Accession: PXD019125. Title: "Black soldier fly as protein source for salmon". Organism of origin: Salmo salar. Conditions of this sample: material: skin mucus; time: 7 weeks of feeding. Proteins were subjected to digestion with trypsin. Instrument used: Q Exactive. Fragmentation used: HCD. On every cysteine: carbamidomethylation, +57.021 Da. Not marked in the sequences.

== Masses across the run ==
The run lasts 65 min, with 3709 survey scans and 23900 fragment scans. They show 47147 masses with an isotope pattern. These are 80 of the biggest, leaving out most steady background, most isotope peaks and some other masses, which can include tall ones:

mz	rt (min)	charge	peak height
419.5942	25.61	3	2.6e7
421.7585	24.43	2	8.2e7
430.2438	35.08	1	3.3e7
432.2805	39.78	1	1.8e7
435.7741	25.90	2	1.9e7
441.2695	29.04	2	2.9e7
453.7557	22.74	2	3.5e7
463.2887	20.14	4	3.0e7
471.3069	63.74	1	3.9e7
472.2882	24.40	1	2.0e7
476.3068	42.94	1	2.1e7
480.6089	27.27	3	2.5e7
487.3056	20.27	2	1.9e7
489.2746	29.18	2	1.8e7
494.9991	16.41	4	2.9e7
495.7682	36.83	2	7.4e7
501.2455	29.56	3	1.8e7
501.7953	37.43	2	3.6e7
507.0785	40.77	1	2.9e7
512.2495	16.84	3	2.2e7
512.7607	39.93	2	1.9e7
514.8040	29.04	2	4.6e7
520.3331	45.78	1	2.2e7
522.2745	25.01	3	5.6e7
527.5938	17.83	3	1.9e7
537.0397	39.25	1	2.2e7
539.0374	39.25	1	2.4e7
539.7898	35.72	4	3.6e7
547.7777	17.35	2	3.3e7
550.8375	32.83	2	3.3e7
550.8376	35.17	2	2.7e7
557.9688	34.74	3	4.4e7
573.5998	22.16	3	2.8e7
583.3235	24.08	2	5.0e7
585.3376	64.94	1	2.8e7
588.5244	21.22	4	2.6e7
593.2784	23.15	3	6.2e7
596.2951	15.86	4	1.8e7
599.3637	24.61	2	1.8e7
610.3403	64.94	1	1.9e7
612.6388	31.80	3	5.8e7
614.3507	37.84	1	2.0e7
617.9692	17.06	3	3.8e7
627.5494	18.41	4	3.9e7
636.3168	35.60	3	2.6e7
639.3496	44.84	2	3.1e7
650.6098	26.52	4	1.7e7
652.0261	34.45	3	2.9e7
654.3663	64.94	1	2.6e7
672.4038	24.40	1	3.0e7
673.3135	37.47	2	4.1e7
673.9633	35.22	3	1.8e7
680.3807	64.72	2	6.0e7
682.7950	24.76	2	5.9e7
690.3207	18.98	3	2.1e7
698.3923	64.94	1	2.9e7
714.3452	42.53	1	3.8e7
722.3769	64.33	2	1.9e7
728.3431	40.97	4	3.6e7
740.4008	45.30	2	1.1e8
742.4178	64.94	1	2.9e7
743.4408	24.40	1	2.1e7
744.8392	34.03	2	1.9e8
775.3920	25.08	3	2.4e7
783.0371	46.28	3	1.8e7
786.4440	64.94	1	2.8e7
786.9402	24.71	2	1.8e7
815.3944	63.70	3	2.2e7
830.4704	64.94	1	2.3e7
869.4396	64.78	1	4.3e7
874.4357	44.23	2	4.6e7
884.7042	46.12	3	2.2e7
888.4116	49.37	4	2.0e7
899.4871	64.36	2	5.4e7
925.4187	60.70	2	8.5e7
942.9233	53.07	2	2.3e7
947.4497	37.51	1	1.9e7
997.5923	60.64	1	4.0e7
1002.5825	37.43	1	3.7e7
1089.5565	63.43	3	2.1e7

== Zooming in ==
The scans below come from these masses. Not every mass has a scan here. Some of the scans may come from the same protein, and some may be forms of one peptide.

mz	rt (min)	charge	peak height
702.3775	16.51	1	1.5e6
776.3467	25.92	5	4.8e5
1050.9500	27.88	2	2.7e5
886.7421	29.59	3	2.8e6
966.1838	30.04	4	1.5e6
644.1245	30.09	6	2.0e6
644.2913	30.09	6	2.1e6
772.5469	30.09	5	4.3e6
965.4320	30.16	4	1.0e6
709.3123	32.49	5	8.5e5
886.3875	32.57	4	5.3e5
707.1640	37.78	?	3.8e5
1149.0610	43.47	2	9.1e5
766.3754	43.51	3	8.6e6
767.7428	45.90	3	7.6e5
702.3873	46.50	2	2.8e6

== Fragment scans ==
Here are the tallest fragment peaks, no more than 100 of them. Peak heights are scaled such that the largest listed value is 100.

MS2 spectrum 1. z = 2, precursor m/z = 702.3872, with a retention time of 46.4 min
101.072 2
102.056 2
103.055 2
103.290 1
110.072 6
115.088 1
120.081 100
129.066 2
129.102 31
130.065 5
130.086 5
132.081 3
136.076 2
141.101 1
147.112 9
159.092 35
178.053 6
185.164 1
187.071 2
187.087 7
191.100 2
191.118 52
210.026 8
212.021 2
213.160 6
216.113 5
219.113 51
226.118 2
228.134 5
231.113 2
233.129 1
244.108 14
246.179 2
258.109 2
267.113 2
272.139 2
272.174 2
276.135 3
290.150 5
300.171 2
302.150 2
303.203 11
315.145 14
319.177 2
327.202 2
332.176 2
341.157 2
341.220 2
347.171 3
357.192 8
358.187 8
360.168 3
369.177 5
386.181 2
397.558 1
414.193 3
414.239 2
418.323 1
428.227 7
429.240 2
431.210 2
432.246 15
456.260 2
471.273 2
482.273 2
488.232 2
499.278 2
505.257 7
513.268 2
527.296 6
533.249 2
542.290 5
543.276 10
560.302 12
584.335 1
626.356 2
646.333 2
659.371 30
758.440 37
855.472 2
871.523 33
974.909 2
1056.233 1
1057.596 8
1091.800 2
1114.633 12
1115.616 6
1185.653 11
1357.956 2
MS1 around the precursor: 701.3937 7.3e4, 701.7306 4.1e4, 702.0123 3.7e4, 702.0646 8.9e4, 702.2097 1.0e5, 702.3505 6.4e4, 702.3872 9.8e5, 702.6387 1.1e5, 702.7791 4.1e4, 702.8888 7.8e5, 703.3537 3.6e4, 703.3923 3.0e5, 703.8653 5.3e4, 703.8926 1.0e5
Peptide candidates:
  FAAGWLVVQEGVK [almost certain, 99%]
Ions assigned:
  147.11 y1
  246.18 y2
  303.20 y3
  432.25 y4
  560.30 y5
  659.37 y6
  758.44 y7
  871.52 y8
  1057.60 y9
  1114.63 y10
  1185.65 y11
  219.11 b2
  290.15 b3
  347.17 b4
  533.25 b5
  646.33 b6
  129.10 y1-18
  130.09 y1-17
  414.24 y4-18
  542.29 y5-18
  543.28 y5-17
  584.34 y11-18^2
  272.14 b3-18
  191.12 a2
  319.18 a4
  505.26 a5
  129.07 internal-AG
  185.16 internal-LV-28
  187.07 internal-EG
  213.16 internal-LV
  216.11 internal-GW-28
  228.13 internal-VQ
  244.11 internal-GW
  258.11 internal-QE
  272.17 internal-WL-28
  300.17 internal-WL
  315.15 internal-AGW
  327.20 internal-VVQ
  357.19 internal-GWL
  386.18 internal-AAGW
  428.23 internal-AGWL
  456.26 internal-GWLV
  101.07 imm(Q)
  102.06 imm(E)
  120.08 imm(F)
  159.09 imm(W)

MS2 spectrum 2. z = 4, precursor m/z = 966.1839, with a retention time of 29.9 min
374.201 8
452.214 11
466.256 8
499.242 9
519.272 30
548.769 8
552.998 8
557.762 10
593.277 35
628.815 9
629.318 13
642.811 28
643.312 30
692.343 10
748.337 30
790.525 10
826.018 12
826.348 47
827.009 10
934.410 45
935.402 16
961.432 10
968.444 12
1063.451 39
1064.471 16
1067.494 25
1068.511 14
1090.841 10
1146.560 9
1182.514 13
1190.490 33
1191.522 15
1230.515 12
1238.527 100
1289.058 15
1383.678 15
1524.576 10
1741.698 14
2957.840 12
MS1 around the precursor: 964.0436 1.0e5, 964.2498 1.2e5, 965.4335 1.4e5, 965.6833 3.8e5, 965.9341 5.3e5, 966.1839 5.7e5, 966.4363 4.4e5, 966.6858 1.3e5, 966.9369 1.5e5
Peptide candidates:
  STKGPFAQCHAVVPPQEHFEECMKEGEGGDALCR selected as M+3 [highly likely, 90%]
Ions assigned:
  519.27 y4
  748.34 y7
  934.41 y9
  1063.45 y10
  1191.52 y11
  1238.53 y21^2
  826.02 y21^3
  961.43 y25^3
  374.20 b4
  557.76 b10^2
  593.28 b11^2
  642.81 b12^2
  1383.68 b13
  692.34 b13^2
  452.21 internal-PPQE
  643.31 b12^2 isotope
  826.35 y21^3 isotope

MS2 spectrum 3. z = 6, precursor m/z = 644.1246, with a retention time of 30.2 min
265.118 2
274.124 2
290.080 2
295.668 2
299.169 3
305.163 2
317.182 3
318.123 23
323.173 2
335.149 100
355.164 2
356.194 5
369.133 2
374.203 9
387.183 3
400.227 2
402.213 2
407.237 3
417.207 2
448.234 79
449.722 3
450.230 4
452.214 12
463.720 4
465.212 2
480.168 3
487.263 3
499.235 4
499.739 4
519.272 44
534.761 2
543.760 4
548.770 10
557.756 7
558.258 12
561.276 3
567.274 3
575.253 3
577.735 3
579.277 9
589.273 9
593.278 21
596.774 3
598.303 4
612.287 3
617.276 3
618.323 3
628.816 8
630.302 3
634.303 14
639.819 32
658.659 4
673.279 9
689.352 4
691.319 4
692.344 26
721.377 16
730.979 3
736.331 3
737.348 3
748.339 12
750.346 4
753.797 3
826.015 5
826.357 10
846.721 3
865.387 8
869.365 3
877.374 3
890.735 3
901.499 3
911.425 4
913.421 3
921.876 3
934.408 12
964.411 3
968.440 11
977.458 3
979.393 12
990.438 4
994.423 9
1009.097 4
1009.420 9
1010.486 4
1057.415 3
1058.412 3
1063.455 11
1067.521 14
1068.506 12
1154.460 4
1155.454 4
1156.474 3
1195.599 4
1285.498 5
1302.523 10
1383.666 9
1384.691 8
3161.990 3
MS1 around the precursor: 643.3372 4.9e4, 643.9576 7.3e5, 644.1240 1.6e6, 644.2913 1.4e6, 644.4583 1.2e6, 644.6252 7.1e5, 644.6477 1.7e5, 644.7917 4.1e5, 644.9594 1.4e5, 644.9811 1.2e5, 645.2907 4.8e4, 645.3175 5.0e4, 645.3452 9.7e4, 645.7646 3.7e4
Peptide candidates:
  STKGPFAQCHAVVPPQEHFEECMKEGEGGDALCR selected as M+1 [almost certain, 98%]
Ions assigned:
  335.15 y2
  448.23 y3
  519.27 y4
  634.30 y5
  691.32 y6
  748.34 y7
  877.37 y8
  934.41 y9
  1063.46 y10
  826.02 y21^3
  317.18 b3
  374.20 b4
  618.32 b6
  689.35 b7
  977.46 b9
  557.76 b10^2
  593.28 b11^2
  1383.67 b13
  692.34 b13^2
  318.12 y2-17
  617.28 y5-17
  299.17 b3-18
  356.19 b4-18
  274.12 internal-LC
  290.08 internal-EC
  323.17 internal-PPQ
  355.16 internal-PQE
  369.13 internal-CHA
  407.24 internal-HAVV
  452.21 internal-PPQE
  589.27 internal-PPQEH
  558.26 b10^2 isotope
  826.36 y21^3 isotope

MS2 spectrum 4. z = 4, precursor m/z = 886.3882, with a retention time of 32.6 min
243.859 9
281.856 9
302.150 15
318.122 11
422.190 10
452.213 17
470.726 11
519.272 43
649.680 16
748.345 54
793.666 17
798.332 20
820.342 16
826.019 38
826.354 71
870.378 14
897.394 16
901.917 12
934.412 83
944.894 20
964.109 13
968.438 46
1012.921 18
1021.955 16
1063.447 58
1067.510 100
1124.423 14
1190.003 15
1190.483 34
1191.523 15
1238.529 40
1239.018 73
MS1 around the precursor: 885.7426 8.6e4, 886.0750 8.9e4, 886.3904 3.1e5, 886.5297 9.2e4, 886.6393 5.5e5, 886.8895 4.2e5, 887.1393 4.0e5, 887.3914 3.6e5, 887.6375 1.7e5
Peptide candidates:
  GPFAQCHAVVPPQEHFEECMKEGEGGDALCR [highly likely, 90%]
Ions assigned:
  519.27 y4
  748.35 y7
  934.41 y9
  1063.45 y10
  1191.52 y11
  1012.92 y17^2
  1190.00 y20^2
  793.67 y20^3
  1238.53 y21^2
  826.02 y21^3
  302.15 b3
  798.33 b7
  968.44 b9
  1067.51 b10
  901.92 b16^2
  870.38 b22^3
  318.12 y2-17
  1021.96 b18-18^2
  452.21 internal-PPQE
  826.35 y21^3 isotope

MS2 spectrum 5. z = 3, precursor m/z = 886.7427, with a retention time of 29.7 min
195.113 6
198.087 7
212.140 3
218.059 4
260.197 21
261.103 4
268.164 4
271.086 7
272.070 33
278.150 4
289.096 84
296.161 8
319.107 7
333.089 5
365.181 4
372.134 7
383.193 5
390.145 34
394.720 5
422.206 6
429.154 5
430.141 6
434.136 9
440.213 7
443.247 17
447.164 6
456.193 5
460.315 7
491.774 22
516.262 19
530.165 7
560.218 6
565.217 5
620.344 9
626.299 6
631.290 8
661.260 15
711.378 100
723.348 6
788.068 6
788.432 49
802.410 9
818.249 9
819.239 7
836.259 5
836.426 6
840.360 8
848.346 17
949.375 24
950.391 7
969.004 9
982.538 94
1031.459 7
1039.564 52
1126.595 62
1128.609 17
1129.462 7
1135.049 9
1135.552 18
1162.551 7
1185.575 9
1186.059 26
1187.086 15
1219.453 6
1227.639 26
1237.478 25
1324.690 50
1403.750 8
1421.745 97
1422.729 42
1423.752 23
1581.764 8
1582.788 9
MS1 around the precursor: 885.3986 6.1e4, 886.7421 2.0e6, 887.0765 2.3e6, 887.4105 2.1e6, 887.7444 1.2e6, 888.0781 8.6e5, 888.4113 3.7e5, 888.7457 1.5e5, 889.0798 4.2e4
Peptide candidates:
  CQTGCDGGLKCPPTSGPPPACSIIK [almost certain, 99%]
Ions assigned:
  260.20 y2
  460.32 y4
  620.34 y5
  788.43 y7
  394.72 y7^2
  443.25 y8^2
  982.54 y9
  491.77 y9^2
  1039.56 y10
  1126.60 y11
  1227.64 y12
  1324.69 y13
  1421.75 y14
  711.38 y14^2
  1581.76 y15
  969.00 y19^2
  1135.05 y22^2
  1185.58 y23^2
  289.10 b2
  390.15 b3
  447.16 b4
  836.26 b8
  1237.48 b11
  1403.75 y14-18
  271.09 b2-18
  272.07 b2-17
  372.13 b3-18
  429.15 b4-18
  430.14 b4-17
  818.25 b8-18
  819.24 b8-17
  1219.45 b11-18
  261.10 a2
  195.11 internal-PP
  218.06 internal-GC
  278.15 internal-PPT-18
  296.16 internal-PPT
  319.11 internal-TGC
  333.09 internal-GCD
  383.19 internal-PPTS
  434.14 internal-TGCD
  440.21 internal-PPTSG
  456.19 internal-CPPT
  626.30 internal-PPACSI
  1135.55 y22^2 isotope

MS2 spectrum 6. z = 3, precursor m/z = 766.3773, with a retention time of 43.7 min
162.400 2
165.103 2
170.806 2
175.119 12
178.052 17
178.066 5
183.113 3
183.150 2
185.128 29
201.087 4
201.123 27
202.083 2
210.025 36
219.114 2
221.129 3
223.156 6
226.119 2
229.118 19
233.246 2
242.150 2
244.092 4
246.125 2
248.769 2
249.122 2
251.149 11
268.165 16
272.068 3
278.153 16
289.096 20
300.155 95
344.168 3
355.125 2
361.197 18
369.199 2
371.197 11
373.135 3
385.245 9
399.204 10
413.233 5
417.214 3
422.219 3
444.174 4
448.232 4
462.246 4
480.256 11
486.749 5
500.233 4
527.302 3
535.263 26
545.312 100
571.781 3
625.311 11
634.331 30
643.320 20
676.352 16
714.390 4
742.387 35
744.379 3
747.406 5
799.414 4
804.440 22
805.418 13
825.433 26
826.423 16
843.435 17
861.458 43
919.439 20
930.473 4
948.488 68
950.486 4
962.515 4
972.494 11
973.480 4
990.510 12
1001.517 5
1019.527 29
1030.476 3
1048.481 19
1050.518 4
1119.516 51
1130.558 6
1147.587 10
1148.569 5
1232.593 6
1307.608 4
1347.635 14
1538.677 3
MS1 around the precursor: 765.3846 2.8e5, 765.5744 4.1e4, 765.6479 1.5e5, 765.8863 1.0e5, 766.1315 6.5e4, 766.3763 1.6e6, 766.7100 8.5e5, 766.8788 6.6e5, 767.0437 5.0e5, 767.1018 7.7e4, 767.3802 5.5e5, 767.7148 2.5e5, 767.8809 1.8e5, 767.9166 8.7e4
Peptide candidates:
  HLQTYVTFCQASGGLVSSWR [almost certain, 99%]
Ions assigned:
  175.12 y1
  361.20 y2
  448.23 y3
  535.26 y4
  634.33 y5
  804.44 y7
  861.46 y8
  948.49 y9
  1019.53 y10
  1147.59 y11
  1307.61 y12
  251.15 b2
  480.26 b4
  643.32 b5
  742.39 b6
  843.44 b7
  422.22 b7^2
  990.51 b8
  344.17 y2-17
  930.47 y9-18
  1001.52 y10-18
  1130.56 y11-17
  462.25 b4-18
  625.31 b5-18
  825.43 b7-18
  972.49 b8-18
  973.48 b8-17
  486.75 b8-18^2
  223.16 a2
  714.39 a6
  962.52 a8
  183.11 internal-VT-18
  201.12 internal-VT
  202.08 internal-SGG
  221.13 internal-TF-28
  242.15 internal-LQ
  249.12 internal-TF
  289.10 internal-CQ

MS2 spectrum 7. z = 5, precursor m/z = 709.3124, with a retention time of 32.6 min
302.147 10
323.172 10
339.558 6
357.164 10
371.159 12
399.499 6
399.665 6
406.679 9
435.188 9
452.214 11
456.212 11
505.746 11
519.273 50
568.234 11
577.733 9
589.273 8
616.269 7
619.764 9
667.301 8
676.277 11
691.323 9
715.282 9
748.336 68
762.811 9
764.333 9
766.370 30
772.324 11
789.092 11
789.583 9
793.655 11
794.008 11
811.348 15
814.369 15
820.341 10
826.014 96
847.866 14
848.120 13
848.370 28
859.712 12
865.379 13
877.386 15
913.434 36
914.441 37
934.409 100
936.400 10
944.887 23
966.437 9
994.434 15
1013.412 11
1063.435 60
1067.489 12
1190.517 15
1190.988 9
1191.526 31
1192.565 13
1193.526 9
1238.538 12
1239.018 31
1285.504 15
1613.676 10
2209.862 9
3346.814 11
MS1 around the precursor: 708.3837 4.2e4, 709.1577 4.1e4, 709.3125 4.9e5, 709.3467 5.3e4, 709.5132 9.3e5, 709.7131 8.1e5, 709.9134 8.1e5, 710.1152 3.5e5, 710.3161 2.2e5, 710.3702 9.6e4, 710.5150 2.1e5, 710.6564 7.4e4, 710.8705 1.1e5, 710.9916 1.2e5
The same neutral mass as scan 4, in a different charge state and at about the same time. Recurring here: scan 4's y4, y7, y9, y10, y11, y20^3, y21^2 and y21^3.
Peptide candidates:
  GPFAQCHAVVPPQEHFEECMKEGEGGDALCR [highly likely, 90%]
Ions assigned:
  519.27 y4
  691.32 y6
  748.34 y7
  877.39 y8
  934.41 y9
  1063.44 y10
  1191.53 y11
  793.66 y20^3
  1238.54 y21^2
  826.01 y21^3
  302.15 b3
  399.67 b7^2
  435.19 b8^2
  1067.49 b10
  966.44 b17^2
  452.21 internal-PPQE
  589.27 internal-PPQEH

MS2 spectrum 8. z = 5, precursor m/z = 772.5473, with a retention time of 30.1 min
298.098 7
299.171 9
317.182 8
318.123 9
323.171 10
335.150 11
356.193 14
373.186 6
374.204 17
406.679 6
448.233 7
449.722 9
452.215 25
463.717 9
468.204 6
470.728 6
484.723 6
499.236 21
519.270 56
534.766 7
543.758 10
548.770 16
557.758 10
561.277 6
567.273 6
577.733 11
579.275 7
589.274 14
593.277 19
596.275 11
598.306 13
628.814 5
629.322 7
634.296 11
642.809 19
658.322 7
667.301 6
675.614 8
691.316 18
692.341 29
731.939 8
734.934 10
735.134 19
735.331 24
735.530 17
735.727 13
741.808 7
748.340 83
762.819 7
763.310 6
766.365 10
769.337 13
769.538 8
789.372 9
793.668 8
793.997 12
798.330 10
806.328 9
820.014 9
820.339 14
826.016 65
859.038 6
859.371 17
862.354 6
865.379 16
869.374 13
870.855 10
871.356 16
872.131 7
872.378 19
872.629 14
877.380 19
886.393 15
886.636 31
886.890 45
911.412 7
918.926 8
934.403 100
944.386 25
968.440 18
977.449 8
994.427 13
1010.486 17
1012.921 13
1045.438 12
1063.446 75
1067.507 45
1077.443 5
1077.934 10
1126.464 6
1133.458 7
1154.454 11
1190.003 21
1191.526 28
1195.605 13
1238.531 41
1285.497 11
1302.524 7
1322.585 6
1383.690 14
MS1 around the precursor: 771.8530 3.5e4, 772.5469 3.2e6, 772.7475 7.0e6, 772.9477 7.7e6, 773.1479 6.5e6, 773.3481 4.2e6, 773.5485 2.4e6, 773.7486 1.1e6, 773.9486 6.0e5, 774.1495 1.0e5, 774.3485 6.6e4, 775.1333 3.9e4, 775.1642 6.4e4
Against scan 7, this peptide measures about 316.17 Da heavier. The peaks in common include scan 7's y6, y7, y8, y9, y10, y20^3, y21^2 and y21^3. Shifted by that mass, divided by the ion's charge: scan 7's b7^2 to 557.76 (b10^2 here), b8^2 to 593.28 (b11^2 here), b10 to 1383.69 (b13 here).
Peptide candidates:
  STKGPFAQCHAVVPPQEHFEECMKEGEGGDALCR [almost certain, 99%]
Ions assigned:
  335.15 y2
  448.23 y3
  519.27 y4
  634.30 y5
  691.32 y6
  748.34 y7
  877.38 y8
  934.40 y9
  1063.45 y10
  596.28 y11^2
  1322.59 y12
  741.81 y13^2
  806.33 y14^2
  870.86 y15^2
  944.39 y16^2
  1012.92 y17^2
  675.61 y17^3
  1077.44 y18^2
  1190.00 y20^2
  793.67 y20^3
  1238.53 y21^2
  826.02 y21^3
  859.04 y22^3
  734.93 y32^5
  317.18 b3
  374.20 b4
  977.45 b9
  557.76 b10^2
  593.28 b11^2
  642.81 b12^2
  1383.69 b13
  692.34 b13^2
  318.12 y2-17
  859.37 y8-18
  1045.44 y10-18
  299.17 b3-18
  356.19 b4-18
  298.10 internal-CH
  323.17 internal-PPQ
  373.19 internal-GPFA
  452.22 internal-PPQE
  468.20 internal-CHAV
  589.27 internal-PPQEH
  735.13 y32^5 isotope
  735.33 y32^5 2nd isotope
  735.53 y32^5 3rd isotope
  794.00 y20^3 isotope
  871.36 y15^2 isotope

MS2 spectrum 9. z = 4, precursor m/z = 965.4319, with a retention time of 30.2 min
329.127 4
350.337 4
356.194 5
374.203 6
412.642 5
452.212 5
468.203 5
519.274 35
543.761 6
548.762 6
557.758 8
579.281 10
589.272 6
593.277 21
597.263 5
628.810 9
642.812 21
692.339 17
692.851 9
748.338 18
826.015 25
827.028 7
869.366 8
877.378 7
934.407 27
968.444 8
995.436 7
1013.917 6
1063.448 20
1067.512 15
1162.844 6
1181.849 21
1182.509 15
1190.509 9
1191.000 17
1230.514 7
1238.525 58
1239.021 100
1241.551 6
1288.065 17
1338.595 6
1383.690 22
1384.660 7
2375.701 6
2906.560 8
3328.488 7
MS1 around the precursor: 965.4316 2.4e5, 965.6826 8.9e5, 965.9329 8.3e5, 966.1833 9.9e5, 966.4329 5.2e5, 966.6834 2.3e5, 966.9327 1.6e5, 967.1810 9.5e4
Same neutral mass as scan 8, at another charge and at about the same time. Recurring here: scan 8's b13^2, y4, y7, y8, y9, y10, y21^2 and y21^3.
Peptide candidates:
  STKGPFAQCHAVVPPQEHFEECMKEGEGGDALCR [highly likely, 90%]
Ions assigned:
  519.27 y4
  748.34 y7
  877.38 y8
  934.41 y9
  1063.45 y10
  1238.53 y21^2
  826.02 y21^3
  1288.07 y22^2
  374.20 b4
  557.76 b10^2
  593.28 b11^2
  642.81 b12^2
  1383.69 b13
  692.34 b13^2
  356.19 b4-18
  548.76 b10-18^2
  452.21 internal-PPQE
  468.20 internal-CHAV
  589.27 internal-PPQEH
  1239.02 y21^2 isotope

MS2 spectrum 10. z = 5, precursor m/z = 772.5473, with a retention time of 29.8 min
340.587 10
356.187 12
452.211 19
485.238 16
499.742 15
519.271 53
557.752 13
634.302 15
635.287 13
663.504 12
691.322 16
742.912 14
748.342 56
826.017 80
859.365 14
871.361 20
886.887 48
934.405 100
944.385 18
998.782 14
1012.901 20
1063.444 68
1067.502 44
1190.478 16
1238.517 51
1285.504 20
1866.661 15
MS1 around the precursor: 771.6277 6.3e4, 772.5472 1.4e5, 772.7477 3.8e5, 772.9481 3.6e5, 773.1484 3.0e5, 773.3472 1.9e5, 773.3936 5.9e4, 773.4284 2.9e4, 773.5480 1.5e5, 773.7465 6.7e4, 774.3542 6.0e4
Same precursor as scan 8 and at about the same time. The peaks in common include scan 8's y6, y7, y9, y10, y16^2, y17^2, y21^2 and y21^3.
Peptide candidates:
  STKGPFAQCHAVVPPQEHFEECMKEGEGGDALCR [highly likely, 90%]
Ions assigned:
  519.27 y4
  634.30 y5
  691.32 y6
  748.34 y7
  934.41 y9
  1063.44 y10
  944.39 y16^2
  1012.90 y17^2
  1238.52 y21^2
  826.02 y21^3
  557.75 b10^2
  859.37 y8-18
  356.19 b4-18
  452.21 internal-PPQE

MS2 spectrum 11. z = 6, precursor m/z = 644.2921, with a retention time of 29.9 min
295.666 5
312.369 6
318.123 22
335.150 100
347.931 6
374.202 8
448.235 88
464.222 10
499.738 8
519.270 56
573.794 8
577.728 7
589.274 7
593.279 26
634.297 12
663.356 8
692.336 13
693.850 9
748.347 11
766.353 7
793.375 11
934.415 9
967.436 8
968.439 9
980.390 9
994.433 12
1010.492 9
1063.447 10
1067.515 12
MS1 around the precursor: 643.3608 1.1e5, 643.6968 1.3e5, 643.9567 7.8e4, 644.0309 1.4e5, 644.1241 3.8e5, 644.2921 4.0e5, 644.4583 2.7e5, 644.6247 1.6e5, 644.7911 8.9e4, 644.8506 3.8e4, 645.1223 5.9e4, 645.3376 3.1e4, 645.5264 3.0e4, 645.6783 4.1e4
Peptide candidates:
  STKGPFAQCHAVVPPQEHFEECMKEGEGGDALCR selected as M+2 [highly likely, 90%]
Ions assigned:
  335.15 y2
  448.24 y3
  519.27 y4
  634.30 y5
  748.35 y7
  934.42 y9
  1063.45 y10
  374.20 b4
  593.28 b11^2
  692.34 b13^2
  318.12 y2-17
  589.27 internal-PPQEH

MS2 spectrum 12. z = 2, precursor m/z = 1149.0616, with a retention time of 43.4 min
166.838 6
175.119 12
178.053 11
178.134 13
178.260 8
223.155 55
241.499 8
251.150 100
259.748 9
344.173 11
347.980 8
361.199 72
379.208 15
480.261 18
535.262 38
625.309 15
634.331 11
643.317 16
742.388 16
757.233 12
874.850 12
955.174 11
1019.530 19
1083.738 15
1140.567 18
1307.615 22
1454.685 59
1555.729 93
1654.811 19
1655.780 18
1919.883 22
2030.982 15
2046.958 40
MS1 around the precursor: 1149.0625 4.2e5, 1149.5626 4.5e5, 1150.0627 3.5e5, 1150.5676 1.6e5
The same neutral mass as scan 6, in a different charge state and at about the same time. The peaks in common include that scan's b5, b6, y1, y2, y4, y5, y10 and y12.
Peptide candidates:
  HLQTYVTFCQASGGLVSSWR [almost certain, 99%]
Ions assigned:
  175.12 y1
  361.20 y2
  535.26 y4
  634.33 y5
  1019.53 y10
  1307.62 y12
  1454.69 y13
  1555.73 y14
  1654.81 y15
  2046.96 y18
  251.15 b2
  379.21 b3
  480.26 b4
  643.32 b5
  742.39 b6
  344.17 y2-17
  625.31 b5-18
  1919.88 b18-17
  223.16 a2

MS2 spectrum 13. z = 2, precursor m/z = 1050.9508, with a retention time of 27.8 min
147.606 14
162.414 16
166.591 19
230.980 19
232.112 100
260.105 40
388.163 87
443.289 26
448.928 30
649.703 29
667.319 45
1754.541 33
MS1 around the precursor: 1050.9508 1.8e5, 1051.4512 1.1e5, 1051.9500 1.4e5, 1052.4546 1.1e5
Peptide candidates:
  CVQLENCGCVVDGHYYK [about even, 60%]
  other [about even, 40%]
Ions assigned:
  667.32 y5
  260.11 b2
  388.16 b3
  232.11 a2

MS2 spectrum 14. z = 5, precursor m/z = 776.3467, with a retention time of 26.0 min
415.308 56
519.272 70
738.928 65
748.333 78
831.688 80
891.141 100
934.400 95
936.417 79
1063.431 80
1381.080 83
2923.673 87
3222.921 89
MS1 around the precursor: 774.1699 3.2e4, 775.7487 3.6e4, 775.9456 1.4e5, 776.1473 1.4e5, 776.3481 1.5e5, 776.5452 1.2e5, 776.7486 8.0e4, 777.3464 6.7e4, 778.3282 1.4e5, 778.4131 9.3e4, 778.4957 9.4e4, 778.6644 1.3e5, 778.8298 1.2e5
Peptide candidates:
  STKGPFAQCHAVVPPQEHFEECM(ox)KEGEGGDALCR selected as M+3 [about even, 55%]
  other [about even, 45%]
Ions assigned:
  519.27 y4
  748.33 y7
  934.40 y9
  1063.43 y10
  1381.08 y24^2

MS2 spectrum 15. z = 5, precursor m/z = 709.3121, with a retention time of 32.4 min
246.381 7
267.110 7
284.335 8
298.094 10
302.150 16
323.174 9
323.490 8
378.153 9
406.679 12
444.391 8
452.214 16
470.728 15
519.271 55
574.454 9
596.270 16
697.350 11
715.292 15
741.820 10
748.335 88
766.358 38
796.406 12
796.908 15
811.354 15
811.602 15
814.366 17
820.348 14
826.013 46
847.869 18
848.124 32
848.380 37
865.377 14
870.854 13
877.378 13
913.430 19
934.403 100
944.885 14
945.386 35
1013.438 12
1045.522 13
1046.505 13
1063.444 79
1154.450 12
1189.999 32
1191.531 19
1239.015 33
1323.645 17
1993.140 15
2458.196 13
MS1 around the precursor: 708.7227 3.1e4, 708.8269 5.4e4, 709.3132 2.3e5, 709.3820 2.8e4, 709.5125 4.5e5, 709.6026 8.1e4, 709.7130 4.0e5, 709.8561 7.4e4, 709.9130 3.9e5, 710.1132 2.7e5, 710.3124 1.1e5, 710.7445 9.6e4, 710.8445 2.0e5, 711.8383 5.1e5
Same neutral mass as scan 4, at another charge and at about the same time. The peaks in common include scan 4's b3, y4, y7, y9, y10, y11, y20^2 and y21^3.
Peptide candidates:
  GPFAQCHAVVPPQEHFEECMKEGEGGDALCR [highly likely, 90%]
Ions assigned:
  519.27 y4
  748.34 y7
  877.38 y8
  934.40 y9
  1063.44 y10
  1191.53 y11
  596.27 y11^2
  741.82 y13^2
  870.85 y15^2
  1190.00 y20^2
  826.01 y21^3
  302.15 b3
  267.11 internal-EH
  298.09 internal-CH
  452.21 internal-PPQE

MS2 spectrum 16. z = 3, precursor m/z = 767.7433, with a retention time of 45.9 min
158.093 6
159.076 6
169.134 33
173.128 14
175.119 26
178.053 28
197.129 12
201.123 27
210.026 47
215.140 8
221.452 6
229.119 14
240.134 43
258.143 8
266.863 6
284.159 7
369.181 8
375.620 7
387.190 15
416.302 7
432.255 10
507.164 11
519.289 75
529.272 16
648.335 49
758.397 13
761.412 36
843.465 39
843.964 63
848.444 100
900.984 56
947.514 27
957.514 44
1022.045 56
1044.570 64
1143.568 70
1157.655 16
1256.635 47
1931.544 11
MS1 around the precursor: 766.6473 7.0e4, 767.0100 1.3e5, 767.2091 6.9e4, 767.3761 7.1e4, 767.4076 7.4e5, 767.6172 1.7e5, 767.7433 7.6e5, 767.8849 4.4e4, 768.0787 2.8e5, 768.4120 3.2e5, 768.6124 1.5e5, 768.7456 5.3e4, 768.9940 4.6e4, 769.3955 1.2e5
Peptide candidates:
  GTVEIDGIRSDLPVSLESGSIR selected as M+1 [almost certain, 99%]
Ions assigned:
  175.12 y1
  432.26 y4
  519.29 y5
  648.34 y6
  761.41 y7
  848.44 y8
  947.51 y9
  1044.57 y10
  1157.66 y11
  758.40 y14^2
  843.47 y16^2
  900.98 y17^2
  957.51 y18^2
  1022.05 y19^2
  159.08 b2
  258.14 b3
  387.19 b4
  1143.57 b11
  1256.64 b12
  158.09 y1-17
  240.13 b3-18
  369.18 b4-18
  169.13 internal-PV-28
  173.13 internal-TV-28
  197.13 internal-PV
  201.12 internal-TV
  229.12 internal-VE
  284.16 internal-PVS
  843.96 y16^2 isotope

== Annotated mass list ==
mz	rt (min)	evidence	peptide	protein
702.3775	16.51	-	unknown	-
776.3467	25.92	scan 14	STKGPFAQCHAVVPPQEHFEECM(ox)KEGEGGDALCR selected as M+3 (uncertain)	LOW QUALITY PROTEIN: IgGFc-binding protein (A0ABM3ECM6), if the peptide is right
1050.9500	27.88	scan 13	CVQLENCGCVVDGHYYK (uncertain)	LOW QUALITY PROTEIN: IgGFc-binding protein (A0ABM3ECM6), if the peptide is right
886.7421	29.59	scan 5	CQTGCDGGLKCPPTSGPPPACSIIK	LOW QUALITY PROTEIN: IgGFc-binding protein (A0ABM3ECM6)
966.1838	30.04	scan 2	STKGPFAQCHAVVPPQEHFEECMKEGEGGDALCR selected as M+3	LOW QUALITY PROTEIN: IgGFc-binding protein (A0ABM3ECM6)
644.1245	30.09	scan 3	STKGPFAQCHAVVPPQEHFEECMKEGEGGDALCR selected as M+1	LOW QUALITY PROTEIN: IgGFc-binding protein (A0ABM3ECM6)
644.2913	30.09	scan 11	STKGPFAQCHAVVPPQEHFEECMKEGEGGDALCR selected as M+2	LOW QUALITY PROTEIN: IgGFc-binding protein (A0ABM3ECM6)
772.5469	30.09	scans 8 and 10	STKGPFAQCHAVVPPQEHFEECMKEGEGGDALCR	LOW QUALITY PROTEIN: IgGFc-binding protein (A0ABM3ECM6)
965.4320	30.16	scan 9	STKGPFAQCHAVVPPQEHFEECMKEGEGGDALCR	LOW QUALITY PROTEIN: IgGFc-binding protein (A0ABM3ECM6)
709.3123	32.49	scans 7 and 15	GPFAQCHAVVPPQEHFEECMKEGEGGDALCR	LOW QUALITY PROTEIN: IgGFc-binding protein (A0ABM3ECM6)
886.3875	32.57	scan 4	GPFAQCHAVVPPQEHFEECMKEGEGGDALCR	LOW QUALITY PROTEIN: IgGFc-binding protein (A0ABM3ECM6)
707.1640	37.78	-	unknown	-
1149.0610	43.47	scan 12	HLQTYVTFCQASGGLVSSWR	LOW QUALITY PROTEIN: IgGFc-binding protein (A0ABM3ECM6)
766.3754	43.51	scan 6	HLQTYVTFCQASGGLVSSWR	LOW QUALITY PROTEIN: IgGFc-binding protein (A0ABM3ECM6)
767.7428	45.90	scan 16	GTVEIDGIRSDLPVSLESGSIR selected as M+1	LOW QUALITY PROTEIN: IgGFc-binding protein (A0ABM3ECM6)
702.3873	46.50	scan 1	FAAGWLVVQEGVK	LOW QUALITY PROTEIN: IgGFc-binding protein (A0ABM3ECM6)

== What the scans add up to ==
- Scans 1, 2, 3, 4, 5, 6, 7, 8, 9, 10, 11, 12, 15 and 16: 6 peptides of LOW QUALITY PROTEIN: IgGFc-binding protein (LOC106595311, A0ABM3ECM6). These scans cover residues 1328-1340, 1359-1409, 2516-2574 and 5188-5209 of its 5912 residues. Scans 13 and 14 may belong here too.